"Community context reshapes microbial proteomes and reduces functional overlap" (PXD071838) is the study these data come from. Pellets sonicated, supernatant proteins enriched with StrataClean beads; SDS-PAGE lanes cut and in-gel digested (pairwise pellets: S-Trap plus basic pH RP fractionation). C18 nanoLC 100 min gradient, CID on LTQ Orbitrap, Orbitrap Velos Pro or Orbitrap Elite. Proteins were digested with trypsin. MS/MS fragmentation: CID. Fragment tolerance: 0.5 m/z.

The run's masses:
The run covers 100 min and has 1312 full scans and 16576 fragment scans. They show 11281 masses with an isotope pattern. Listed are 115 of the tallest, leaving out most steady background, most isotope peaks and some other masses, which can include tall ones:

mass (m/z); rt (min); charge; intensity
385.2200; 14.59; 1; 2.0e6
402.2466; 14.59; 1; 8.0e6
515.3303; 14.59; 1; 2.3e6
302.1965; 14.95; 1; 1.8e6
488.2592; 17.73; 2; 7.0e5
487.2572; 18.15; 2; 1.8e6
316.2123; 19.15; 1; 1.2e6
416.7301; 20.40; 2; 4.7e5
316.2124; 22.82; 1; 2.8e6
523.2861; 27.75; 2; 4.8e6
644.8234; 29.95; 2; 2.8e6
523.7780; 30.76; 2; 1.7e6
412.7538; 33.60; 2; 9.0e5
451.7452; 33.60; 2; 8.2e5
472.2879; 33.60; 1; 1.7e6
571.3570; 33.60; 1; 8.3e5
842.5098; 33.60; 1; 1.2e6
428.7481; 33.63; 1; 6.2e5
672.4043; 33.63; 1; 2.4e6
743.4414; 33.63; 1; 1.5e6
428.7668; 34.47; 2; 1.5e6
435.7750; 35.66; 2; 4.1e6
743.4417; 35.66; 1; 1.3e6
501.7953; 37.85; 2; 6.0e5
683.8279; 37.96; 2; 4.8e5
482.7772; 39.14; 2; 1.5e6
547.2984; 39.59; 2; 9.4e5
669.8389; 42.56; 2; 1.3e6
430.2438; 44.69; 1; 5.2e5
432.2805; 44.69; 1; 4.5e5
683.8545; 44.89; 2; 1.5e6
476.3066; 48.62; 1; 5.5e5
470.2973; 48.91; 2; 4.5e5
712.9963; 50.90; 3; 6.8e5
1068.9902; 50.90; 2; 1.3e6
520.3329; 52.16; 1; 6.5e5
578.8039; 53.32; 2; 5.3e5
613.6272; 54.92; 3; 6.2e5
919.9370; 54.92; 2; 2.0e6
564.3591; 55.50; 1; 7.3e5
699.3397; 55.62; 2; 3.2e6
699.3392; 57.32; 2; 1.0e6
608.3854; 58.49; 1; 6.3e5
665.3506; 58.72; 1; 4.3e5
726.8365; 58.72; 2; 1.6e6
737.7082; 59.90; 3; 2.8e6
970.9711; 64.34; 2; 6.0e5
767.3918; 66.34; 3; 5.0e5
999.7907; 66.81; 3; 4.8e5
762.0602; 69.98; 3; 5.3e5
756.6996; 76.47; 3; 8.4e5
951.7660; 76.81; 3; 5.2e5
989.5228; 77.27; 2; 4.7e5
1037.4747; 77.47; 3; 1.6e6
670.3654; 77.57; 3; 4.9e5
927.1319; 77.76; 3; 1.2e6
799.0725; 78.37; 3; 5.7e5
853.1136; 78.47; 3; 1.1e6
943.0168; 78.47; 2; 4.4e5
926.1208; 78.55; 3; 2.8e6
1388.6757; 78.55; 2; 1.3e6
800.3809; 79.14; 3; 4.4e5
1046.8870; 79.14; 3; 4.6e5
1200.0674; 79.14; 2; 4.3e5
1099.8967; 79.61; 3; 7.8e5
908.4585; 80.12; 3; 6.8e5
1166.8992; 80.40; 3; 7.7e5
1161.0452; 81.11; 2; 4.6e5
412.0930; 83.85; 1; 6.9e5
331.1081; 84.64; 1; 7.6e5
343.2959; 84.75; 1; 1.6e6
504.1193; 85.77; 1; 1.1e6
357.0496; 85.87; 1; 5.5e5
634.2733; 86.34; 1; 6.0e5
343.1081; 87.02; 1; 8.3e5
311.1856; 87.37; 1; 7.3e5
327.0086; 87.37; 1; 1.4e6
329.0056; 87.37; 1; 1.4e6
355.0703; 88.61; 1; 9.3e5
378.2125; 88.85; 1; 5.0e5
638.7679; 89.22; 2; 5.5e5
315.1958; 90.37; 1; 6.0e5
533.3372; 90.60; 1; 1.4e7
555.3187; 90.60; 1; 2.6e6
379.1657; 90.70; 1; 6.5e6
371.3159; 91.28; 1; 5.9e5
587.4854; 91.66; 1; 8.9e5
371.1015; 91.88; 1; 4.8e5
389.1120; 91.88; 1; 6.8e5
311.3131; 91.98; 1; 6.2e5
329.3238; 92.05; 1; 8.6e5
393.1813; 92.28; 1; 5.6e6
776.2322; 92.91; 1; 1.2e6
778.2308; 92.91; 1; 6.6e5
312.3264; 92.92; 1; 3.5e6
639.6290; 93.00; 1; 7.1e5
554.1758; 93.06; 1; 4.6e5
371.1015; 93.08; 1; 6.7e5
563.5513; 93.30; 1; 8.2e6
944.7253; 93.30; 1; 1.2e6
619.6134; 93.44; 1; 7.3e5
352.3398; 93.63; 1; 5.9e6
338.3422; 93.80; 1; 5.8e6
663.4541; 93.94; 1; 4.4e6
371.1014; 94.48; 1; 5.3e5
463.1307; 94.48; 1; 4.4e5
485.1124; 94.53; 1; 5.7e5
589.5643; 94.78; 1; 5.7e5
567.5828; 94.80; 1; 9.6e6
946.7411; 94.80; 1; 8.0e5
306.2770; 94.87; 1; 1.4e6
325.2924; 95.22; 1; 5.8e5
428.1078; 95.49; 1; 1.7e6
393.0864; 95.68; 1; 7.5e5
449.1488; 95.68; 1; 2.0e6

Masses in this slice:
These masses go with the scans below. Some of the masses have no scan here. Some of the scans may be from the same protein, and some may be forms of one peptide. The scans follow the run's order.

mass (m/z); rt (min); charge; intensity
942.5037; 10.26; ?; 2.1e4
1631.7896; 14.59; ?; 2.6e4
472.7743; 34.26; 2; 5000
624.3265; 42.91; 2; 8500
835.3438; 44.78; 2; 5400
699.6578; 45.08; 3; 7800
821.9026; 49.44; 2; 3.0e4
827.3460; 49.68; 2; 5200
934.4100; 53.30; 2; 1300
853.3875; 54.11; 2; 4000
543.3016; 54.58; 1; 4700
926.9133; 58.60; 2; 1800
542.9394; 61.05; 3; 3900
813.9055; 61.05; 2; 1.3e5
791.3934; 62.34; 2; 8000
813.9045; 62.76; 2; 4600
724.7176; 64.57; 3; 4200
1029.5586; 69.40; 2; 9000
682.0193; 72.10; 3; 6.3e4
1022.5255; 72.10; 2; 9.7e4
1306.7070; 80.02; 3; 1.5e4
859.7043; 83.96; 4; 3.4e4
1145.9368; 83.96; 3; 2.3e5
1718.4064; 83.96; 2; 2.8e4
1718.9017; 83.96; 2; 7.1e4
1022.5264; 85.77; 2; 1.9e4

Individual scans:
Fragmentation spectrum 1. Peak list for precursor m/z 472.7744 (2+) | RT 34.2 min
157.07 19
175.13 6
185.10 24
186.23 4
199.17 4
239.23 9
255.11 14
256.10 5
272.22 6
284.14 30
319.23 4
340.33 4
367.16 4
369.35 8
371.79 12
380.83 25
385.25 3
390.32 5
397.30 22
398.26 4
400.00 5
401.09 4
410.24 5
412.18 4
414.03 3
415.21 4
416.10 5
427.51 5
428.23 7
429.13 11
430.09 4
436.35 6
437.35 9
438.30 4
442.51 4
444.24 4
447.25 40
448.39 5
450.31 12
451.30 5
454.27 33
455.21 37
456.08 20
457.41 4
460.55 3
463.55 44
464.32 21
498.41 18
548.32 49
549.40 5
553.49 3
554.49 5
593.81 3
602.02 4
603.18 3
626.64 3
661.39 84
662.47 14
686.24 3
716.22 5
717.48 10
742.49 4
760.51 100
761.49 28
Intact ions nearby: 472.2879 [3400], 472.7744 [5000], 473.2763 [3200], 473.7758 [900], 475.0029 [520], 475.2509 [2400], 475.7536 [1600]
Fragment annotation: 319.23 = y3 | 390.32 = y4 | 447.25 = y5 | 548.32 = y6 | 661.39 = y7 | 760.51 = y8 | 380.83 = y8^2 | 437.35 = y9^2 | 185.10 = b2 | 284.14 = b3 | 397.30 = b4 | 498.41 = b5 | 742.49 = y8-18 | 371.79 = y8-18^2 | 157.07 = a2 | 369.35 = a4 | 463.55 = parent-18^2 | 398.26 = b4+i | 448.39 = y5+i | 549.40 = y6+i | 662.47 = y7+i | 761.49 = y8+i
Suggested sequence: ALVLTGAGDK [almost certain]
From: short-chain-enoyl-CoA hydratase (SAMN02745229_03522, A0A1M6DGN5, Butyrivibrio fibrisolvens)

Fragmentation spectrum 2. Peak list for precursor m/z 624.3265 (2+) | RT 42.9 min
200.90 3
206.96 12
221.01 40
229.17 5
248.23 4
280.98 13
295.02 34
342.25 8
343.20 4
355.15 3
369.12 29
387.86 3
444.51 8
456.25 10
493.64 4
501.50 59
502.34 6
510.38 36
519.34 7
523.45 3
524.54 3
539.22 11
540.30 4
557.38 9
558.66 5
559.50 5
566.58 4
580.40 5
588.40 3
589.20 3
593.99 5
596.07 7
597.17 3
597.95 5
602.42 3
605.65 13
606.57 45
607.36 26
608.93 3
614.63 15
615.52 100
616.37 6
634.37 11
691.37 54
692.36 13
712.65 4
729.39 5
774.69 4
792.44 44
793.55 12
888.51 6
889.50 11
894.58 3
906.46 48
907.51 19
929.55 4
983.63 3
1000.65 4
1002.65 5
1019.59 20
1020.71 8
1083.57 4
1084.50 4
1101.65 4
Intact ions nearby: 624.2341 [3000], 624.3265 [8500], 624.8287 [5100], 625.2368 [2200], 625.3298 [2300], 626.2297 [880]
Fragment annotation: 248.23 = y2 | 519.34 = y5 | 634.37 = y6 | 691.37 = y7 | 792.44 = y8 | 906.46 = y9 | 1019.59 = y10 | 510.38 = y10^2 | 229.17 = b2 | 342.25 = b3 | 456.25 = b4 | 557.38 = b5 | 729.39 = b7 | 929.55 = b9 | 1000.65 = b10 | 1101.65 = b11 | 888.51 = y9-18 | 889.50 = y9-17 | 539.22 = b5-18 | 1083.57 = b11-18 | 1084.50 = b11-17 | 615.52 = parent-18^2 | 692.36 = y7+i | 793.55 = y8+i | 907.51 = y9+i | 1020.71 = y10+i
Suggested sequence: LDINTGDSLATK [almost certain]
From: Elongation factor G (SAMN02745229_02341, A0A1M5ZJ88, Butyrivibrio fibrisolvens)

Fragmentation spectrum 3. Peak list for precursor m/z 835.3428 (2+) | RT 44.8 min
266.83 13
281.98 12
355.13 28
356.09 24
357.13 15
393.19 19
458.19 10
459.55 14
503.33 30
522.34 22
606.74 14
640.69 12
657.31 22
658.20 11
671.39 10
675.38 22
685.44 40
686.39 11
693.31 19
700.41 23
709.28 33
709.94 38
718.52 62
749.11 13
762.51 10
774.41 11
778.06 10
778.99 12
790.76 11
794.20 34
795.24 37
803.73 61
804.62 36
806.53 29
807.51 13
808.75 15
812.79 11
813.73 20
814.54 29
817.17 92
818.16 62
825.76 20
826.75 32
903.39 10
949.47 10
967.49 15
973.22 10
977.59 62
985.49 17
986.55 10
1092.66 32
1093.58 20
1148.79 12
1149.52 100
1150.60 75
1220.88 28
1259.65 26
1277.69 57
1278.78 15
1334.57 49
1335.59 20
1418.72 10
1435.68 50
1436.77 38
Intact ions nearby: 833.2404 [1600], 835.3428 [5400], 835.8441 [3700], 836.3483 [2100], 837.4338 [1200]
Fragment annotation: 522.34 = y4 | 685.44 = y5 | 814.54 = y6 | 977.59 = y7 | 1092.66 = y8 | 1149.52 = y9 | 1220.88 = y10 | 1277.69 = y11 | 1334.57 = y12 | 1435.68 = y13 | 718.52 = y13^2 | 693.31 = b8 | 985.49 = b10 | 1418.72 = y13-17 | 503.33 = b6-18 | 675.38 = b8-18 | 967.49 = b10-18 | 393.19 = b4 or y3 | 1259.65 = b12-18 or y11-18 | 826.75 = parent-18^2 | 686.39 = y5+i | 986.55 = b10+i | 1093.58 = y8+i | 1150.60 = y9+i | 1278.78 = y11+i | 1335.59 = y12+i | 1436.77 = y13+i
Suggested sequence: SM[+15.9949]TGGAGDYEYEFAR [almost certain]
From: Elongation factor G (SAMN02745229_02341, A0A1M5ZJ88, Butyrivibrio fibrisolvens)

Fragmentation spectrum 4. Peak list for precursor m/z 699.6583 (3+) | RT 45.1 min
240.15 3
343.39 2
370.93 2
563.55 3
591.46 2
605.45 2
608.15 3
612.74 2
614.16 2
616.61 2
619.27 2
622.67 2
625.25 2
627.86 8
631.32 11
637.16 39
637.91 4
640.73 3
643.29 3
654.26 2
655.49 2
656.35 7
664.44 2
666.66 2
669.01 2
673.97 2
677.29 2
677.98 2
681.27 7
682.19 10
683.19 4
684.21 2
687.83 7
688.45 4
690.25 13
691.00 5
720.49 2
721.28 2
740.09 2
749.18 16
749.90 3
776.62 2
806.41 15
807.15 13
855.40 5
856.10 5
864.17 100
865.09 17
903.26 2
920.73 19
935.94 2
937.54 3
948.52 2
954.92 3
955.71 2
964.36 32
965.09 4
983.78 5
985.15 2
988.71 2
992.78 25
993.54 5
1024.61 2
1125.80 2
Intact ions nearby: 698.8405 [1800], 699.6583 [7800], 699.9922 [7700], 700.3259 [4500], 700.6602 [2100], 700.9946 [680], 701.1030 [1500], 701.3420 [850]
Fragment annotation: 563.55 = y9^2 | 612.74 = y10^2 | 720.49 = y12^2 | 749.18 = y13^2 | 806.41 = y14^2 | 864.17 = y15^2 | 920.73 = y16^2 | 964.36 = y17^2 | 992.78 = y18^2 | 637.16 = y17-18^3 | 240.15 = b3-18
Suggested sequence: LGSIDDGNTVSDFDKEEQK [almost certain]
From: Elongation factor G (SAMN02745229_02341, A0A1M5ZJ88, Butyrivibrio fibrisolvens)

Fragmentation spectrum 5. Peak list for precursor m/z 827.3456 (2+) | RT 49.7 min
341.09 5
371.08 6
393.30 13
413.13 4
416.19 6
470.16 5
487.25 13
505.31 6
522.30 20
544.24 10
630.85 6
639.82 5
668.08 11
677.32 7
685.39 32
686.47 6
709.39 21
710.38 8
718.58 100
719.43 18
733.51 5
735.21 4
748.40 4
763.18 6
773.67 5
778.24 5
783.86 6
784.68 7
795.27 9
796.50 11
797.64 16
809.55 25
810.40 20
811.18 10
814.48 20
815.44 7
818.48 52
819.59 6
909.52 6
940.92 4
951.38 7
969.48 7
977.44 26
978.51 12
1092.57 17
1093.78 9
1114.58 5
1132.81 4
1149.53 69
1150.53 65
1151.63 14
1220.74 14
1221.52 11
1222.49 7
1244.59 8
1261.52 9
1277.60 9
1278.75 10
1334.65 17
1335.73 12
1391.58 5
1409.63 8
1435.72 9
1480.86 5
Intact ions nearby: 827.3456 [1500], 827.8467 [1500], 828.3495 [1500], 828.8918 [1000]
Against scan 3, the neutral mass is about 15.99 Da lighter. The peaks in common include scan 3's y7, y8, y9, y10, y11, y12, y13 and y13^2. Moved by the same mass: scan 3's b8 to 677.32, b10 to 969.48.
Fragment annotation: 393.30 = y3 | 522.30 = y4 | 685.39 = y5 | 814.48 = y6 | 977.44 = y7 | 1092.57 = y8 | 1149.53 = y9 | 1220.74 = y10 | 1277.60 = y11 | 1334.65 = y12 | 668.08 = y12^2 | 1435.72 = y13 | 718.58 = y13^2 | 783.86 = y14^2 | 677.32 = b8 | 969.48 = b10 | 1261.52 = b12 | 796.50 = y6-18 | 709.39 = y13-18^2 | 416.19 = b5-18 | 487.25 = b6-18 | 544.24 = b7-18 | 951.38 = b10-18 | 1114.58 = b11-18 | 1391.58 = b13-17 | 818.48 = parent-18^2 | 686.47 = y5+i | 815.44 = y6+i | 978.51 = y7+i | 1335.73 = y12+i
Suggested sequence: SMTGGAGDYEYEFAR [almost certain]
From: Elongation factor G (SAMN02745229_02341, A0A1M5ZJ88, Butyrivibrio fibrisolvens)

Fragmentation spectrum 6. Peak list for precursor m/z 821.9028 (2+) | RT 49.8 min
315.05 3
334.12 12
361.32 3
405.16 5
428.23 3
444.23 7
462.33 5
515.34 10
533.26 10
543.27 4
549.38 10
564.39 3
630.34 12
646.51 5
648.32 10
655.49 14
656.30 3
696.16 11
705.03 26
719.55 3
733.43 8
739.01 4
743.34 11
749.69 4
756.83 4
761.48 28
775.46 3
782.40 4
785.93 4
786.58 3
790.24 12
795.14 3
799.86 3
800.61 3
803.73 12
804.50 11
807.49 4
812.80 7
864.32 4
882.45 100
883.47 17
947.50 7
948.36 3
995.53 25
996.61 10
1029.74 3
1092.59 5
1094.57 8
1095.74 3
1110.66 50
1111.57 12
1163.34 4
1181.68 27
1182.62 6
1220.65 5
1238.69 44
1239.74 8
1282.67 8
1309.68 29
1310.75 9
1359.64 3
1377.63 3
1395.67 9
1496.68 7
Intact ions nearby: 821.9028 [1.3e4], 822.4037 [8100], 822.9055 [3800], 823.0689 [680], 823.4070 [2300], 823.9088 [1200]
Fragment annotation: 361.32 = y3 | 549.38 = y5 | 882.45 = y8 | 995.53 = y9 | 1110.66 = y10 | 1238.69 = y12 | 1309.68 = y13 | 655.49 = y13^2 | 705.03 = y14^2 | 334.12 = b3 | 405.16 = b4 | 533.26 = b6 | 648.32 = b7 | 761.48 = b8 | 947.50 = b10 | 1094.57 = b11 | 1282.67 = b13 | 1395.67 = b14 | 1496.68 = b15 | 807.49 = y7-18 | 864.32 = y8-18 | 1092.59 = y10-18 | 1220.65 = y12-18 | 515.34 = b6-18 | 630.34 = b7-18 | 743.34 = b8-18 | 800.61 = b9-18 | 1377.63 = b14-18 | 733.43 = a8 | 696.16 = y6 or y14-18^2 | 1181.68 = y11 or b12 | 883.47 = y8+i | 948.36 = b10+i | 996.61 = y9+i | 1095.74 = b11+i | 1111.57 = y10+i | 1239.74 = y12+i | 1310.75 = y13+i
Suggested sequence: SFVAGADIGEM[+15.9949]STLTK [almost certain]
From: short-chain-enoyl-CoA hydratase (SAMN02745229_03522, A0A1M6DGN5, Butyrivibrio fibrisolvens)

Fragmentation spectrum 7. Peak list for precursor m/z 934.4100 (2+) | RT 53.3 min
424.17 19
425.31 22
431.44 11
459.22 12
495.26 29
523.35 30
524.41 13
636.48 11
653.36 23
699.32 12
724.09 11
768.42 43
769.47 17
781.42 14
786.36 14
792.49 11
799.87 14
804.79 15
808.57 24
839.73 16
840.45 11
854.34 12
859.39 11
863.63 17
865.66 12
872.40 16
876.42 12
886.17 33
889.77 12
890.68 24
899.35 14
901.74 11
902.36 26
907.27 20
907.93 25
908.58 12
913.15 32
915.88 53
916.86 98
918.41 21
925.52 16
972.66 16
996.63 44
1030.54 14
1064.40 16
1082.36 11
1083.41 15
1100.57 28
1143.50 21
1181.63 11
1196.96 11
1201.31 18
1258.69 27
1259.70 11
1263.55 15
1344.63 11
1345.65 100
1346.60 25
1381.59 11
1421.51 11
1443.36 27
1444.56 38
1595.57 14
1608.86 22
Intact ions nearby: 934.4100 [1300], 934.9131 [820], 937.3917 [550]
Fragment annotation: 425.31 = y3 | 653.36 = y5 | 768.42 = y6 | 996.63 = y8 | 1143.50 = y9 | 1258.69 = y10 | 1345.65 = y11 | 1444.56 = y12 | 424.17 = b3 | 523.35 = b4 | 872.40 = b7 | 1100.57 = b9 | 1344.63 = b11 | 854.34 = b7-18 | 495.26 = a4 | 925.52 = parent-18^2 | 769.47 = y6+i | 1259.70 = y10+i | 1346.60 = y11+i
Suggested sequence: M[+15.9949]IYVSDM[+15.9949]DIDEVSYR [almost certain]
From: Elongation factor G (SAMN02745229_02341, A0A1M5ZJ88, Butyrivibrio fibrisolvens)

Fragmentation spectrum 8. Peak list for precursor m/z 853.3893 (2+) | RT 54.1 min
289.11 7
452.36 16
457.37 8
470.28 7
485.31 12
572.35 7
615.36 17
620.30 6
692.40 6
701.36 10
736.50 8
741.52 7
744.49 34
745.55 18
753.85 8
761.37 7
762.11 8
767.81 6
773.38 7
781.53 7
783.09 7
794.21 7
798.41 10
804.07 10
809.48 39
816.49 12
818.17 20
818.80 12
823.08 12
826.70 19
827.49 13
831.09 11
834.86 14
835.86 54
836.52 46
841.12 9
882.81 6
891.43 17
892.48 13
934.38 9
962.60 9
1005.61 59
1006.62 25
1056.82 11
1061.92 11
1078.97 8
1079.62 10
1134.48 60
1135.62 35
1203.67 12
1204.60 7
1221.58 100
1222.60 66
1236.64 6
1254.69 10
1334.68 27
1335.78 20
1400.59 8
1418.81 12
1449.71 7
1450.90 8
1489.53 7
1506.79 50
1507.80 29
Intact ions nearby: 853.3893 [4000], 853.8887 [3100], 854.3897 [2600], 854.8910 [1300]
Fragment annotation: 289.11 = y3 | 452.36 = y4 | 615.36 = y5 | 744.49 = y6 | 891.43 = y7 | 1005.61 = y8 | 1134.48 = y9 | 1221.58 = y10 | 1334.68 = y11 | 1449.71 = y12 | 1506.79 = y13 | 753.85 = y13^2 | 818.17 = y14^2 | 485.31 = b5 | 572.35 = b6 | 701.36 = b7 | 962.60 = b9 | 1254.69 = b11 | 1203.67 = y10-18 | 1489.53 = y13-17 | 798.41 = b8-17 | 1236.64 = b11-18 | 1400.59 = b12-17 | 457.37 = a5 | 745.55 = y6+i | 1006.62 = y8+i | 1135.62 = y9+i | 1222.60 = y10+i | 1335.78 = y11+i | 1507.80 = y13+i
Suggested sequence: AQGDLSENFEYYAAK [almost certain]
From: Transcription elongation factor GreA (greA, A0A1M5ZZU9, Butyrivibrio fibrisolvens)

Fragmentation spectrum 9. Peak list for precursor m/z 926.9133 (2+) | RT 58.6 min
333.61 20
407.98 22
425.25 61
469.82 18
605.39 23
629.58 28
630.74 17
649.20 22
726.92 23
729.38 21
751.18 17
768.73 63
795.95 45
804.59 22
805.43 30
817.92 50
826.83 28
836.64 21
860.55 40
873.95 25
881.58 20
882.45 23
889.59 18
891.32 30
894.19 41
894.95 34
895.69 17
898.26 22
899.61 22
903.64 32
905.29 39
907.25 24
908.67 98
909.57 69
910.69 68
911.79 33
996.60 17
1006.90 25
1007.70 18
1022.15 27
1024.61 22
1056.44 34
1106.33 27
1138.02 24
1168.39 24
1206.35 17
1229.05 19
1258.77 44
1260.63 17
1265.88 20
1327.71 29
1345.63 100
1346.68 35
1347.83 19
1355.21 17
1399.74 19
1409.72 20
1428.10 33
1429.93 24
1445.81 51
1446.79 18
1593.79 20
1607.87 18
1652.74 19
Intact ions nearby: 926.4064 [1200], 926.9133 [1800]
Fragment annotation: 425.25 = y3 | 768.73 = y6 | 881.58 = y7 | 996.60 = y8 | 1258.77 = y10 | 1345.63 = y11 | 1607.87 = y13 | 804.59 = y13^2 | 1327.71 = y11-18 | 1409.72 = b12-18 | 1346.68 = y11+i
Suggested sequence: MIYVSDM[+15.9949]DIDEVSYR at M+1 [almost certain]
From: Elongation factor G (SAMN02745229_02341, A0A1M5ZJ88, Butyrivibrio fibrisolvens)

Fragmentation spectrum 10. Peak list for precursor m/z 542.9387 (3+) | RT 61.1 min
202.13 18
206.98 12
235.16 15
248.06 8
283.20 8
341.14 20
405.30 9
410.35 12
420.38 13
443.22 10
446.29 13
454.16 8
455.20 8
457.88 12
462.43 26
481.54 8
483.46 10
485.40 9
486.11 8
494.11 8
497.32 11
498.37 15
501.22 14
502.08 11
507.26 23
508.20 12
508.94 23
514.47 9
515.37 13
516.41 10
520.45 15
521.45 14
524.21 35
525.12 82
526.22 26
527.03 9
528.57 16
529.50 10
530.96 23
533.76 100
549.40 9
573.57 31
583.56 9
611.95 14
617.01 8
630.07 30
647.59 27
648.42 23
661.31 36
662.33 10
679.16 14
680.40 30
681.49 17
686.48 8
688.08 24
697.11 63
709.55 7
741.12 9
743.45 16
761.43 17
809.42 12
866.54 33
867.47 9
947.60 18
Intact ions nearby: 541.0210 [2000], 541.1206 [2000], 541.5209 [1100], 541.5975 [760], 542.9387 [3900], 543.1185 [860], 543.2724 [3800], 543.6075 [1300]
Against scan 6, this peptide measures about 16.00 Da lighter. The peaks in common include scan 6's b4, b8, b10 and y5. Shifted by that mass, divided by the ion's charge: that scan's y8 to 866.54, y13^2 to 647.59, y14^2 to 697.11.
Fragment annotation: 549.40 = y5 | 680.40 = y6 | 809.42 = y7 | 866.54 = y8 | 611.95 = y12^2 | 647.59 = y13^2 | 697.11 = y14^2 | 235.16 = b2 | 405.30 = b4 | 761.43 = b8 | 947.60 = b10 | 741.12 = b15^2 | 515.37 = b6-18 | 462.43 = y4 or b5 | 583.56 = y11^2 or b12^2 | 681.49 = y6+i | 867.47 = y8+i
Suggested sequence: SFVAGADIGEMSTLTK [almost certain]
From: short-chain-enoyl-CoA hydratase (SAMN02745229_03522, A0A1M6DGN5, Butyrivibrio fibrisolvens)

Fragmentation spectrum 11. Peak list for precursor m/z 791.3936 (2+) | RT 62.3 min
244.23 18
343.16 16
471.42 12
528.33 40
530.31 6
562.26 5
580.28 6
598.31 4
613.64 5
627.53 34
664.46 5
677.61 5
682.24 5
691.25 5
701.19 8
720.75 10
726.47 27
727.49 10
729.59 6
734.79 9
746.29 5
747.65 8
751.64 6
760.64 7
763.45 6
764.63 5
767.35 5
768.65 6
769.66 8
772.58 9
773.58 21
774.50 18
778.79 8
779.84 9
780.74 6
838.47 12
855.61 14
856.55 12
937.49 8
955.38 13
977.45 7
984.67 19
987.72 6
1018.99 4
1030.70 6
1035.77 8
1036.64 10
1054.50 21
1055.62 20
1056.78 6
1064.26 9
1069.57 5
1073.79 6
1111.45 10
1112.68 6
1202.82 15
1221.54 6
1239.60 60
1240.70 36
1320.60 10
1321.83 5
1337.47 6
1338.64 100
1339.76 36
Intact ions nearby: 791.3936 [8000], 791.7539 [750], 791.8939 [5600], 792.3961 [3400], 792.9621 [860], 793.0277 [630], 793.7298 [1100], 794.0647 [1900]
Fragment annotation: 244.23 = y2 | 343.16 = y3 | 471.42 = y5 | 528.33 = y6 | 627.53 = y7 | 726.47 = y8 | 855.61 = y9 | 984.67 = y10 | 1202.82 = y12 | 598.31 = b5 | 955.38 = b8 | 1054.50 = b9 | 1111.45 = b10 | 1239.60 = b12 | 1338.64 = b13 | 580.28 = b5-18 | 937.49 = b8-18 | 1036.64 = b9-18 | 1221.54 = b12-18 | 1320.60 = b13-18 | 838.47 = y9-17 or b7-18 | 1240.70 = b12+i | 1339.76 = b13+i
Suggested sequence: SYEFAEEVVGGAVPK [almost certain]
From: Elongation factor G (SAMN02745229_02341, A0A1M5ZJ88, Butyrivibrio fibrisolvens)

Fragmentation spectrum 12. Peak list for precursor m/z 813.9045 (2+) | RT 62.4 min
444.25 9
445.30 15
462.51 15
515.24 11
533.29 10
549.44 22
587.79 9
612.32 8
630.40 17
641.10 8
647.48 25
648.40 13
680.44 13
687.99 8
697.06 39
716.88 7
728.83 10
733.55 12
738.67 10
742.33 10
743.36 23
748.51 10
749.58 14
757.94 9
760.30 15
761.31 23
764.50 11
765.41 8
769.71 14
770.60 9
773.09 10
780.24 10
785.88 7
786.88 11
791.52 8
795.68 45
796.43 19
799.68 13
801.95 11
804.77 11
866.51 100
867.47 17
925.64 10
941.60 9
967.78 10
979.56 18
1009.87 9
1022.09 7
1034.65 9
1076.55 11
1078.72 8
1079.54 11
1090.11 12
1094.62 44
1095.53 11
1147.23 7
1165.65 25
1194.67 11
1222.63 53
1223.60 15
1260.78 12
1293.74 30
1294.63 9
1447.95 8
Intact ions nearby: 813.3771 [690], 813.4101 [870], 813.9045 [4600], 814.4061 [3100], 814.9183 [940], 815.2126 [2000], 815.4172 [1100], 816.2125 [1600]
The same neutral mass as scan 10, at another charge. Recurring here: that scan's y5, y6, y8, y13^2 and y14^2.
Fragment annotation: 549.44 = y5 | 680.44 = y6 | 866.51 = y8 | 979.56 = y9 | 1094.62 = y10 | 1222.63 = y12 | 1293.74 = y13 | 647.48 = y13^2 | 697.06 = y14^2 | 533.29 = b6 | 648.40 = b7 | 791.52 = y7-18 | 444.25 = b5-18 | 515.24 = b6-18 | 630.40 = b7-18 | 743.36 = b8-18 | 445.30 = y4-17 or b5-17 | 462.51 = y4 or b5 | 1165.65 = y11 or b12 | 867.47 = y8+i | 1095.53 = y10+i | 1223.60 = y12+i | 1294.63 = y13+i
Suggested sequence: SFVAGADIGEMSTLTK [almost certain]
From: short-chain-enoyl-CoA hydratase (SAMN02745229_03522, A0A1M6DGN5, Butyrivibrio fibrisolvens)

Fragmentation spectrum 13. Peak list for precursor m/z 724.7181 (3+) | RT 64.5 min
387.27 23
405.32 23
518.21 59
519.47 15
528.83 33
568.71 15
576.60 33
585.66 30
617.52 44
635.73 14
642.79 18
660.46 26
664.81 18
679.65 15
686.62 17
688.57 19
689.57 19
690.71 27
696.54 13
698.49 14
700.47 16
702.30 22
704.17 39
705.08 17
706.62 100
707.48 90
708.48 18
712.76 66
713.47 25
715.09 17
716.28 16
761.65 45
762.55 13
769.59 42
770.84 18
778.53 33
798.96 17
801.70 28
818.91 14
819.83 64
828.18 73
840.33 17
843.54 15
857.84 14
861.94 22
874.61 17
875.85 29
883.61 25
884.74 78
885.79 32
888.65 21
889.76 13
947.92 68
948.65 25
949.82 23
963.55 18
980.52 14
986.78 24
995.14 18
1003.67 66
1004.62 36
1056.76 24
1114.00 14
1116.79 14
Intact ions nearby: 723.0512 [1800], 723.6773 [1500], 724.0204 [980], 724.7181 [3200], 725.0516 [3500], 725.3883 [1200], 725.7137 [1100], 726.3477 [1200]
Fragment annotation: 405.32 = y3 | 518.21 = y4 | 617.52 = y5 | 801.70 = y7 | 888.65 = y8 | 1003.67 = y9 | 1116.79 = y10 | 1056.76 = b10 | 528.83 = b10^2 | 585.66 = b11^2 | 686.62 = b13^2 | 778.53 = b15^2 | 828.18 = b16^2 | 884.74 = b17^2 | 576.60 = b11-18^2 | 889.76 = y8+i | 1004.62 = y9+i
Suggested sequence: KAINDGLQTDIDSALVIEEK [almost certain]
From: short-chain-enoyl-CoA hydratase (SAMN02745229_03522, A0A1M6DGN5, Butyrivibrio fibrisolvens)

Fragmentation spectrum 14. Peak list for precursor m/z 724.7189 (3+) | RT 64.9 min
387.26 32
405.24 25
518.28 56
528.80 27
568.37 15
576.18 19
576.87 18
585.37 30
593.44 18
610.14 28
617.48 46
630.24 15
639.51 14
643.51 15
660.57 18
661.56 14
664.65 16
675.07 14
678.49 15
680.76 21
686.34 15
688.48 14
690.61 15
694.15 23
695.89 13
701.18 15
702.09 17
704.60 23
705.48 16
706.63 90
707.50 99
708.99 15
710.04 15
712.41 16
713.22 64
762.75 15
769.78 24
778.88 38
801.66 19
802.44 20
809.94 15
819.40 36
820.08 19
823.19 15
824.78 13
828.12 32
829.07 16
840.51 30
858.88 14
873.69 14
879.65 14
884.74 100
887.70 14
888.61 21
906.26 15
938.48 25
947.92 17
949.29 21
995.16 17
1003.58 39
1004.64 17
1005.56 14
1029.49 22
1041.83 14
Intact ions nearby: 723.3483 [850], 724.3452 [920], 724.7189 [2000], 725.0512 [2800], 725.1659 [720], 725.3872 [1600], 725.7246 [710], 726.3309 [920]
Same precursor as scan 13 and at about the same time. The peaks in common include that scan's b16^2, b17^2, y3, y4, y5, y7, y8 and y9.
Fragment annotation: 405.24 = y3 | 518.28 = y4 | 617.48 = y5 | 801.66 = y7 | 888.61 = y8 | 1003.58 = y9 | 873.69 = y16^2 | 712.41 = b7 | 840.51 = b8 | 528.80 = b10^2 | 585.37 = b11^2 | 686.34 = b13^2 | 778.88 = b15^2 | 828.12 = b16^2 | 884.74 = b17^2 | 949.29 = b18^2 | 387.26 = y3-18 | 1004.64 = y9+i
Suggested sequence: KAINDGLQTDIDSALVIEEK [almost certain]
From: short-chain-enoyl-CoA hydratase (SAMN02745229_03522, A0A1M6DGN5, Butyrivibrio fibrisolvens)

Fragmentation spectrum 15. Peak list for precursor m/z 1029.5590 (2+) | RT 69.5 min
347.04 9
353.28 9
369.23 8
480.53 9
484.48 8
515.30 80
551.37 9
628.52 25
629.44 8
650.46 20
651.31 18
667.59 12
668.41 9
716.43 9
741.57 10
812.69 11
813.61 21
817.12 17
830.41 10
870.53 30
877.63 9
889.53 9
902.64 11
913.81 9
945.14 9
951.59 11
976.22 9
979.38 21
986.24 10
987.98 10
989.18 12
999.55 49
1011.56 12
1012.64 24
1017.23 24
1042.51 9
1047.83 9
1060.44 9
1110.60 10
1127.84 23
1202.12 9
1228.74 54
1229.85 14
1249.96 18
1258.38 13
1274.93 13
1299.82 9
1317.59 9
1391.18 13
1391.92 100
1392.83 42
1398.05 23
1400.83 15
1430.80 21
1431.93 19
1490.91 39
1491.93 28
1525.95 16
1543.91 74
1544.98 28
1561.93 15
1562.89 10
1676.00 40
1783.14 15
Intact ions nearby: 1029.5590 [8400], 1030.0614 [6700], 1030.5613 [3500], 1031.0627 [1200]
Fragment annotation: 347.04 = y3 | 515.30 = y5 | 628.52 = y6 | 741.57 = y7 | 870.53 = y8 | 999.55 = y9 | 1127.84 = y10 | 1228.74 = y11 | 1391.92 = y12 | 1490.91 = y13 | 1561.93 = y14 | 1676.00 = y15 | 667.59 = b7 | 830.41 = b8 | 1317.59 = b12 | 1430.80 = b13 | 1543.91 = b14 | 1783.14 = b17 | 1110.60 = y10-17 | 480.53 = b5-17 | 551.37 = b6-17 | 650.46 = b7-17 | 812.69 = b8-18 | 813.61 = b8-17 | 1042.51 = b10-17 | 1299.82 = b12-18 | 1525.95 = b14-18 | 629.44 = y6+i | 1229.85 = y11+i | 1392.83 = y12+i | 1431.93 = b13+i | 1491.93 = y13+i | 1544.98 = b14+i | 1562.89 = y14+i
Suggested sequence: IGLVNAVYTQEELLPAAEK [almost certain]
From: short-chain-enoyl-CoA hydratase (SAMN02745229_03522, A0A1M6DGN5, Butyrivibrio fibrisolvens)

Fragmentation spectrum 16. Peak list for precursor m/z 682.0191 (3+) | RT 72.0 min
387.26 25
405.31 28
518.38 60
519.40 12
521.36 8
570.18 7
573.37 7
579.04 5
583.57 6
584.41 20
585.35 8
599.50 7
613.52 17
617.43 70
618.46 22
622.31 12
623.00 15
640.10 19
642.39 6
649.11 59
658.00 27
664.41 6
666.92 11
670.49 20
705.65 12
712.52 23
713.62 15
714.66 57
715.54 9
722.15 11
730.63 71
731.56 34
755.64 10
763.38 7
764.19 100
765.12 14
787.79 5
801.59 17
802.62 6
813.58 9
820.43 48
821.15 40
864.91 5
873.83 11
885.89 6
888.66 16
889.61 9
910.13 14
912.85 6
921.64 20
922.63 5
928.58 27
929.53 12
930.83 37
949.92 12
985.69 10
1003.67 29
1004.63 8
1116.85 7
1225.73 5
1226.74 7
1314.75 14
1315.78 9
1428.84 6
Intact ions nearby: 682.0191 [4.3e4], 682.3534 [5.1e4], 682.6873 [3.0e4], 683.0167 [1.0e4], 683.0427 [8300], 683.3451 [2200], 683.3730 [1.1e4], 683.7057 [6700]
Against scan 13, this peptide measures about 128.10 Da lighter. Shared peaks include that scan's y3, y4, y5, y7, y8, y9 and y10. Moved by the same mass, divided by the ion's charge: scan 13's b10 to 928.58 (b9 here), b11^2 to 521.36 (b10^2 here), b13^2 to 622.31 (b12^2 here), b15^2 to 714.66 (b14^2 here), b16^2 to 764.19 (b15^2 here).
Fragment annotation: 405.31 = y3 | 518.38 = y4 | 617.43 = y5 | 730.63 = y6 | 801.59 = y7 | 888.66 = y8 | 1003.67 = y9 | 1116.85 = y10 | 666.92 = y12^2 | 787.79 = y14^2 | 873.83 = y16^2 | 930.83 = y17^2 | 584.41 = b6 | 712.52 = b7 | 813.58 = b8 | 928.58 = b9 | 521.36 = b10^2 | 579.04 = b11^2 | 622.31 = b12^2 | 1314.75 = b13 | 714.66 = b14^2 | 764.19 = b15^2 | 820.43 = b16^2 | 949.92 = b18^2 | 387.26 = y3-18 | 599.50 = y5-18 | 722.15 = y13-18^2 | 921.64 = y17-18^2 | 1225.73 = b12-18 | 1226.74 = b12-17 | 613.52 = b12-18^2 | 649.11 = b13-18^2 | 705.65 = b14-18^2 | 658.00 = b13^2 or y12-18^2 | 519.40 = y4+i | 585.35 = b6+i | 618.46 = y5+i | 731.56 = y6+i | 802.62 = y7+i | 889.61 = y8+i | 929.53 = b9+i | 1004.63 = y9+i | 1315.78 = b13+i
Suggested sequence: AINDGLQTDIDSALVIEEK [almost certain]
From: short-chain-enoyl-CoA hydratase (SAMN02745229_03522, A0A1M6DGN5, Butyrivibrio fibrisolvens)

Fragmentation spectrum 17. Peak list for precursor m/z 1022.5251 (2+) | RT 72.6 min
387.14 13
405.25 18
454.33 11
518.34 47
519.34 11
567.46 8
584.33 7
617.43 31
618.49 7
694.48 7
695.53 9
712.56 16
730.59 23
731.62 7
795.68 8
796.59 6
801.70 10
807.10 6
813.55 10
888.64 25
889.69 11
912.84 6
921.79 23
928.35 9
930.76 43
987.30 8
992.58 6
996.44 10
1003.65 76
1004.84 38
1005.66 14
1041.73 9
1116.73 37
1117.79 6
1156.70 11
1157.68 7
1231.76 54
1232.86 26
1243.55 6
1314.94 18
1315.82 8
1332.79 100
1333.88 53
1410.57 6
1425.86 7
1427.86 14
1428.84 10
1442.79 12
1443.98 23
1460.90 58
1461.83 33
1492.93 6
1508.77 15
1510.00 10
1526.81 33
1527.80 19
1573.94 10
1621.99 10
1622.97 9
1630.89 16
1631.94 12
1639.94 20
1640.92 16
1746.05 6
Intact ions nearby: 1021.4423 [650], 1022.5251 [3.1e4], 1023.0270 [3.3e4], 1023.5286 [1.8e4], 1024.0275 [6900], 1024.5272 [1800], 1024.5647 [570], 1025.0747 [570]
Same neutral mass as scan 16, in a different charge state. Recurring here: that scan's y4, y5, y6, y7, y8, y9, y10 and y17^2.
Fragment annotation: 405.25 = y3 | 518.34 = y4 | 617.43 = y5 | 730.59 = y6 | 801.70 = y7 | 888.64 = y8 | 1003.65 = y9 | 1116.73 = y10 | 1231.76 = y11 | 1332.79 = y12 | 1460.90 = y13 | 1573.94 = y14 | 1630.89 = y15 | 1746.05 = y16 | 930.76 = y17^2 | 987.30 = y18^2 | 584.33 = b6 | 813.55 = b8 | 1041.73 = b10 | 1156.70 = b11 | 1243.55 = b12 | 1427.86 = b14 | 1526.81 = b15 | 1639.94 = b16 | 1442.79 = y13-18 | 807.10 = y15-18^2 | 921.79 = y17-18^2 | 454.33 = b5-17 | 567.46 = b6-17 | 694.48 = b7-18 | 695.53 = b7-17 | 795.68 = b8-18 | 1621.99 = b16-18 | 712.56 = b7 or y6-18 | 519.34 = y4+i | 618.49 = y5+i | 731.62 = y6+i | 889.69 = y8+i | 1004.84 = y9+i | 1117.79 = y10+i | 1157.68 = b11+i | 1232.86 = y11+i | 1333.88 = y12+i | 1428.84 = b14+i | 1461.83 = y13+i | 1527.80 = b15+i | 1631.94 = y15+i | 1640.92 = b16+i
Suggested sequence: AINDGLQTDIDSALVIEEK [almost certain]
From: short-chain-enoyl-CoA hydratase (SAMN02745229_03522, A0A1M6DGN5, Butyrivibrio fibrisolvens)

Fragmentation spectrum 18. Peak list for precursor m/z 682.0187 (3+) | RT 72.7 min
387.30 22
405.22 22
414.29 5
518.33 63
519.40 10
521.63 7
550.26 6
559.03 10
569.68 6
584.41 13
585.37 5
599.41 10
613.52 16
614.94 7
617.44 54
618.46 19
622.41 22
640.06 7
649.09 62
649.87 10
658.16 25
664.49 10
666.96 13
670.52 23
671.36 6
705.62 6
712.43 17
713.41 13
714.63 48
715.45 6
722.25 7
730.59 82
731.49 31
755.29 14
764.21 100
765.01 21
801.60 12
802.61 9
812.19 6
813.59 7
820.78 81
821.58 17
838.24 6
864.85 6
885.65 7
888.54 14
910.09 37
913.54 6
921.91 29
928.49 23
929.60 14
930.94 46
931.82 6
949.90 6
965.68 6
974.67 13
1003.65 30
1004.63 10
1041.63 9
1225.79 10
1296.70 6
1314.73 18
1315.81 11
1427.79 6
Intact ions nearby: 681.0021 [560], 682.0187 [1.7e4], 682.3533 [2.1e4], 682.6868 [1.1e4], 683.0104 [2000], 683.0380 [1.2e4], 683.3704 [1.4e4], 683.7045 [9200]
Same precursor as scan 16. Recurring here: scan 16's y4, y5, y6, y7, y8, y9, y12^2 and y17^2.
Fragment annotation: 405.22 = y3 | 518.33 = y4 | 617.44 = y5 | 730.59 = y6 | 801.60 = y7 | 888.54 = y8 | 1003.65 = y9 | 559.03 = y10^2 | 666.96 = y12^2 | 930.94 = y17^2 | 414.29 = b4 | 584.41 = b6 | 712.43 = b7 | 813.59 = b8 | 928.49 = b9 | 1041.63 = b10 | 521.63 = b10^2 | 622.41 = b12^2 | 1314.73 = b13 | 1427.79 = b14 | 714.63 = b14^2 | 764.21 = b15^2 | 820.78 = b16^2 | 387.30 = y3-18 | 599.41 = y5-18 | 613.52 = b12-18^2 | 1296.70 = b13-18 | 649.09 = b13-18^2 | 705.62 = b14-18^2 | 658.16 = b13^2 or y12-18^2 | 519.40 = y4+i | 585.37 = b6+i | 618.46 = y5+i | 731.49 = y6+i | 929.60 = b9+i | 1004.63 = y9+i | 1315.81 = b13+i
Suggested sequence: AINDGLQTDIDSALVIEEK [almost certain]
From: short-chain-enoyl-CoA hydratase (SAMN02745229_03522, A0A1M6DGN5, Butyrivibrio fibrisolvens)

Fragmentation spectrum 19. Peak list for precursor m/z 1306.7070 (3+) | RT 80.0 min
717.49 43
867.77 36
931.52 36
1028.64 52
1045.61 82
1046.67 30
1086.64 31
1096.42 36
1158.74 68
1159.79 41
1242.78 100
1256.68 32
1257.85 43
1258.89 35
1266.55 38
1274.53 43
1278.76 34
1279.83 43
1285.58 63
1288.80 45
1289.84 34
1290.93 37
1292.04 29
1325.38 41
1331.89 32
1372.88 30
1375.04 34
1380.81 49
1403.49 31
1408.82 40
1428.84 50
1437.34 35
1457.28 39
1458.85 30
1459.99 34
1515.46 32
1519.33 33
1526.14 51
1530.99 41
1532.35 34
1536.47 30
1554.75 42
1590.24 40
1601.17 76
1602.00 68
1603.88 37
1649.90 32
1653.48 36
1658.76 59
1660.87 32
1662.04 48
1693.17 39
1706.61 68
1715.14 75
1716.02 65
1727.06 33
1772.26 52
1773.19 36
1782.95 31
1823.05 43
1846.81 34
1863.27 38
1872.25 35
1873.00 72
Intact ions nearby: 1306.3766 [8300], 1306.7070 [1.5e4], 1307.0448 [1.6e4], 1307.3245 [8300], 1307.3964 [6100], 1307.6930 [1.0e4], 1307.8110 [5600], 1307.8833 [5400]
Fragment annotation: 717.49 = y6 | 1045.61 = y9 | 1158.74 = y10 | 1257.85 = y11 | 1526.14 = y28^2 | 1603.88 = y29^2 | 1278.76 = b12 | 1380.81 = b26^2 | 1437.34 = b27^2 | 1823.05 = b34^2 | 1046.67 = y9+i | 1159.79 = y10+i | 1258.89 = y11+i
Suggested sequence: IAVVTIN[+0.9840]RPEALNALNSAVLDELNEVLDNVDLNTVR [less likely]; or IAVVTINRPEALNALNSAVLDELNEVLDNVDLNTVR at M+1 [less likely]; or IAVVTINRPEALNALNSAVLDELN[+0.9840]EVLDNVDLNTVR [less likely]; or IAVVTINRPEALN[+0.9840]ALNSAVLDELNEVLDNVDLNTVR [less likely]
From: short-chain-enoyl-CoA hydratase (SAMN02745229_03522, A0A1M6DGN5, Butyrivibrio fibrisolvens), if the peptide is right

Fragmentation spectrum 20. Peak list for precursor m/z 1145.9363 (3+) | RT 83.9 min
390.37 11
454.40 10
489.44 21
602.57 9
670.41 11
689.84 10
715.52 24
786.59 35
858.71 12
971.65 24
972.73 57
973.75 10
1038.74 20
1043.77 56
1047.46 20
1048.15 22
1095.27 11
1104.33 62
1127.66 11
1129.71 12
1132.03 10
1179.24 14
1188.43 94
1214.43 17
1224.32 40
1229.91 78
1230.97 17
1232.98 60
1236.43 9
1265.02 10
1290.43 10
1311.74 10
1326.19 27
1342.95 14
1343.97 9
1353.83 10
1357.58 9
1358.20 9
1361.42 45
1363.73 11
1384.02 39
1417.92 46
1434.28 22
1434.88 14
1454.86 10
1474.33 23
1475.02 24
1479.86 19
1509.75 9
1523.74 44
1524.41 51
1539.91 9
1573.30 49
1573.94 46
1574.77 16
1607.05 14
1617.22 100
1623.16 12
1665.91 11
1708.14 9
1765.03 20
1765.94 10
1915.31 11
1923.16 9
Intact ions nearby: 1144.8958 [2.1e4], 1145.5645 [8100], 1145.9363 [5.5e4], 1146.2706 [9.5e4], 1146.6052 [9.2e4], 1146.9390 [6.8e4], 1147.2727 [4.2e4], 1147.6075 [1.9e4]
Fragment annotation: 390.37 = y4 | 489.44 = y5 | 602.57 = y6 | 715.52 = y7 | 786.59 = y8 | 972.73 = y10 | 1043.77 = y11 | 1229.91 = y13 | 1342.95 = y14 | 1384.02 = y27^2 | 1434.28 = y28^2 | 454.40 = b4 | 670.41 = b6 | 971.65 = b9 | 1479.86 = b13 | 1665.91 = b15 | 1765.03 = b16 | 1104.33 = b20^2 | 1232.98 = b23^2 | 1290.43 = b24^2 | 1361.42 = b26^2 | 1417.92 = b27^2 | 1474.33 = b28^2 | 1523.74 = b29^2 | 1573.30 = b30^2 | 1617.22 = b31^2 | 1363.73 = b12-17 | 1038.74 = b19-18^2 | 1095.27 = b20-18^2 | 1188.43 = b22-18^2 | 973.75 = y10+i | 1230.97 = y13+i | 1343.97 = y14+i | 1765.94 = b16+i
Suggested sequence: INILDTPGFFDFVGEVEEAISVADAAIIVVSGK [almost certain]
From: Elongation factor G (SAMN02745229_02341, A0A1M5ZJ88, Butyrivibrio fibrisolvens)

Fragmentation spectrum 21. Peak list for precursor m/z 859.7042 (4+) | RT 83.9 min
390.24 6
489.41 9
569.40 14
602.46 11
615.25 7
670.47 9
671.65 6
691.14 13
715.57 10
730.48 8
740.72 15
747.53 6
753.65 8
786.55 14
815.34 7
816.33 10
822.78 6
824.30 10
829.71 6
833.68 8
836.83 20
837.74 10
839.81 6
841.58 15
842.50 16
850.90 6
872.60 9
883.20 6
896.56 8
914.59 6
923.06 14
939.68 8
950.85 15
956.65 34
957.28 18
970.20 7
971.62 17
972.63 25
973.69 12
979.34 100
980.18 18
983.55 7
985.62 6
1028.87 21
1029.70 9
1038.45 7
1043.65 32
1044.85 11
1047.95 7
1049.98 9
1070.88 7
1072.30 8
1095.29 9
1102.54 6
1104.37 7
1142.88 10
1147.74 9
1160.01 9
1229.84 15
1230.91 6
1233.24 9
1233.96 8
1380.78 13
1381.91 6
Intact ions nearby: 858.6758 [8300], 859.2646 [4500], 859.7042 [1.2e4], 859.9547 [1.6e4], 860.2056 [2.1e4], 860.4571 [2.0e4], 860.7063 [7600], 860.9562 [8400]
Same neutral mass as scan 20, in a different charge state and at about the same time. The peaks in common include scan 20's y4, y5, y6, y7, y8, y10, y11 and y13.
Fragment annotation: 390.24 = y4 | 489.41 = y5 | 602.46 = y6 | 715.57 = y7 | 786.55 = y8 | 972.63 = y10 | 1043.65 = y11 | 1142.88 = y12 | 1229.84 = y13 | 836.83 = y17^2 | 950.85 = y19^2 | 979.34 = y20^2 | 1028.87 = y21^2 | 1160.01 = y23^2 | 1233.24 = y24^2 | 569.40 = b5 | 670.47 = b6 | 971.62 = b9 | 1380.78 = b12 | 883.20 = b16^2 | 1104.37 = b20^2 | 1147.74 = b21^2 | 970.20 = y20-18^2 | 1095.29 = b20-18^2 | 973.69 = y10+i | 1044.85 = y11+i | 1230.91 = y13+i | 1381.91 = b12+i
Suggested sequence: INILDTPGFFDFVGEVEEAISVADAAIIVVSGK [almost certain]
From: Elongation factor G (SAMN02745229_02341, A0A1M5ZJ88, Butyrivibrio fibrisolvens)

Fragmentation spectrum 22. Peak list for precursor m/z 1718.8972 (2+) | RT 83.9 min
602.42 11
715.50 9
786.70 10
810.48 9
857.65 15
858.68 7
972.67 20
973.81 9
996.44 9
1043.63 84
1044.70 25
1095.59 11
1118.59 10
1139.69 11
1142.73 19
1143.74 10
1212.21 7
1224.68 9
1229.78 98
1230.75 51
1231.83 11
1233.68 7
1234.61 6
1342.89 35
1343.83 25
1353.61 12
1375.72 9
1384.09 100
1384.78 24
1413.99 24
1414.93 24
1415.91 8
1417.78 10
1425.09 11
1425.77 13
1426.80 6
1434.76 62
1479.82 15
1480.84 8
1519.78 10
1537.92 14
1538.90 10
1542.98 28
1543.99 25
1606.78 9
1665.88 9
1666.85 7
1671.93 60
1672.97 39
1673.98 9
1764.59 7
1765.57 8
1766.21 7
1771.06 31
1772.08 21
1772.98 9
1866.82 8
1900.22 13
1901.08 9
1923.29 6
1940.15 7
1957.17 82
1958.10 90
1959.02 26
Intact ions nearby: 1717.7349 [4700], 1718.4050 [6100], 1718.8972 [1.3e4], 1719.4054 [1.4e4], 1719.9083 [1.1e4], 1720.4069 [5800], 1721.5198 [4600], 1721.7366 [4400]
Fragment annotation: 602.42 = y6 | 715.50 = y7 | 786.70 = y8 | 857.65 = y9 | 972.67 = y10 | 1043.63 = y11 | 1142.73 = y12 | 1229.78 = y13 | 1342.89 = y14 | 1413.99 = y15 | 1542.98 = y16 | 1671.93 = y17 | 1771.06 = y18 | 1900.22 = y19 | 1957.17 = y20 | 1384.09 = y27^2 | 1118.59 = b10 | 1233.68 = b11 | 1479.82 = b13 | 1665.88 = b15 | 1940.15 = y20-17 | 1519.78 = b14-17 | 858.68 = y9+i | 973.81 = y10+i | 1044.70 = y11+i | 1143.74 = y12+i | 1230.75 = y13+i | 1234.61 = b11+i | 1343.83 = y14+i | 1414.93 = y15+i | 1480.84 = b13+i | 1543.99 = y16+i | 1666.85 = b15+i | 1672.97 = y17+i | 1772.08 = y18+i | 1901.08 = y19+i | 1958.10 = y20+i
Suggested sequence: INILDTPGFFDFVGEVEEAISVADAAIIVVSGK at M+1 [highly likely]
From: Elongation factor G (SAMN02745229_02341, A0A1M5ZJ88, Butyrivibrio fibrisolvens)

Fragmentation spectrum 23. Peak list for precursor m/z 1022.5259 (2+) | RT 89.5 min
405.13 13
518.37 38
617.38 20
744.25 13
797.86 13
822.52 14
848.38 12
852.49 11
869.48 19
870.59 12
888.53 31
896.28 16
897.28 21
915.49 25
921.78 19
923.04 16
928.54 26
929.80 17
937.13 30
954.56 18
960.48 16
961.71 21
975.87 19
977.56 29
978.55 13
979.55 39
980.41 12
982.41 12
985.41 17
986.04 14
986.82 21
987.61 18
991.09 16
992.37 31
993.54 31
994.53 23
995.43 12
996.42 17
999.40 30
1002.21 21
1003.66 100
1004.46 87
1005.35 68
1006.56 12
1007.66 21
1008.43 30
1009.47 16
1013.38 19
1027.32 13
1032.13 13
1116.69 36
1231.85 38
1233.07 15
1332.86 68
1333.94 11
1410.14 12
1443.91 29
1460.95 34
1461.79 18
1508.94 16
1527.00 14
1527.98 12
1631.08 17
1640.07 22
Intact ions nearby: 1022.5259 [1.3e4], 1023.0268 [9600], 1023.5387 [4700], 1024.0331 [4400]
The same precursor as scan 17, but 17 min later. Recurring here: that scan's y5, y8, y9, y10, y11, y12, y13 and y15.
Fragment annotation: 405.13 = y3 | 518.37 = y4 | 617.38 = y5 | 888.53 = y8 | 1003.66 = y9 | 1116.69 = y10 | 1231.85 = y11 | 1332.86 = y12 | 1460.95 = y13 | 1631.08 = y15 | 928.54 = b9 | 1527.00 = b15 | 1640.07 = b16 | 1443.91 = y13-17 | 1508.94 = b15-18 | 1333.94 = y12+i | 1461.79 = y13+i | 1527.98 = b15+i
Suggested sequence: AINDGLQTDIDSALVIEEK [almost certain]
From: short-chain-enoyl-CoA hydratase (SAMN02745229_03522, A0A1M6DGN5, Butyrivibrio fibrisolvens)

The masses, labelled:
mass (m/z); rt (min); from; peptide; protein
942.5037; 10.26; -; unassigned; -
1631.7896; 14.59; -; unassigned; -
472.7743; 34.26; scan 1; ALVLTGAGDK; short-chain-enoyl-CoA hydratase (A0A1M6DGN5)
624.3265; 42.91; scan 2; LDINTGDSLATK; Elongation factor G (A0A1M5ZJ88)
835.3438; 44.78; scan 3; SM[+15.9949]TGGAGDYEYEFAR; Elongation factor G (A0A1M5ZJ88)
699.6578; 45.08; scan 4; LGSIDDGNTVSDFDKEEQK; Elongation factor G (A0A1M5ZJ88)
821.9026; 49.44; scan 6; SFVAGADIGEM[+15.9949]STLTK; short-chain-enoyl-CoA hydratase (A0A1M6DGN5)
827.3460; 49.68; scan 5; SMTGGAGDYEYEFAR; Elongation factor G (A0A1M5ZJ88)
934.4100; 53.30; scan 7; M[+15.9949]IYVSDM[+15.9949]DIDEVSYR; Elongation factor G (A0A1M5ZJ88)
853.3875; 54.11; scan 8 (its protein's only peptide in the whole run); AQGDLSENFEYYAAK; greA (rests on one peptide)
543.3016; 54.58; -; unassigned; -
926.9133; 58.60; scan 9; MIYVSDM[+15.9949]DIDEVSYR at M+1; Elongation factor G (A0A1M5ZJ88)
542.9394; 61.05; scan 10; SFVAGADIGEMSTLTK; short-chain-enoyl-CoA hydratase (A0A1M6DGN5)
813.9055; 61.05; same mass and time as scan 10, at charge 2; SFVAGADIGEMSTLTK; short-chain-enoyl-CoA hydratase (A0A1M6DGN5)
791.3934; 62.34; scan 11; SYEFAEEVVGGAVPK; Elongation factor G (A0A1M5ZJ88)
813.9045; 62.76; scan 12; SFVAGADIGEMSTLTK; short-chain-enoyl-CoA hydratase (A0A1M6DGN5)
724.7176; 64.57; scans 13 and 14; KAINDGLQTDIDSALVIEEK; short-chain-enoyl-CoA hydratase (A0A1M6DGN5)
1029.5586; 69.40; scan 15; IGLVNAVYTQEELLPAAEK; short-chain-enoyl-CoA hydratase (A0A1M6DGN5)
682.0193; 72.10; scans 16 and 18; AINDGLQTDIDSALVIEEK; short-chain-enoyl-CoA hydratase (A0A1M6DGN5)
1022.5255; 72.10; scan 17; AINDGLQTDIDSALVIEEK; short-chain-enoyl-CoA hydratase (A0A1M6DGN5)
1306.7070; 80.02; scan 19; IAVVTIN[+0.9840]RPEALNALNSAVLDELNEVLDNVDLNTVR (only a guess); short-chain-enoyl-CoA hydratase (A0A1M6DGN5), if the peptide is right
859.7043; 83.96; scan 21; INILDTPGFFDFVGEVEEAISVADAAIIVVSGK; Elongation factor G (A0A1M5ZJ88)
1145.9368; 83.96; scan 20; INILDTPGFFDFVGEVEEAISVADAAIIVVSGK; Elongation factor G (A0A1M5ZJ88)
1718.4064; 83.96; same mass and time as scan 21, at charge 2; INILDTPGFFDFVGEVEEAISVADAAIIVVSGK; Elongation factor G (A0A1M5ZJ88)
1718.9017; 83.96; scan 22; INILDTPGFFDFVGEVEEAISVADAAIIVVSGK at M+1; Elongation factor G (A0A1M5ZJ88)
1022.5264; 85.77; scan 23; AINDGLQTDIDSALVIEEK; short-chain-enoyl-CoA hydratase (A0A1M6DGN5)

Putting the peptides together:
- Scans 1, 6, 10, 12, 13, 14, 15, 16, 17, 18 and 23: 5 peptides of short-chain-enoyl-CoA hydratase (SAMN02745229_03522, A0A1M6DGN5, Butyrivibrio fibrisolvens). These scans cover residues 48-73, 173-191 and 209-228 of its 264 residues. Scan 19 may belong here too.
- Scans 2, 3, 4, 5, 7, 9, 11, 20, 21 and 22: 6 peptides of Elongation factor G (SAMN02745229_02341, A0A1M5ZJ88, Butyrivibrio fibrisolvens). These scans cover residues 39-57, 76-108, 130-144, 374-385, 515-529 and 655-669 of its 697 residues.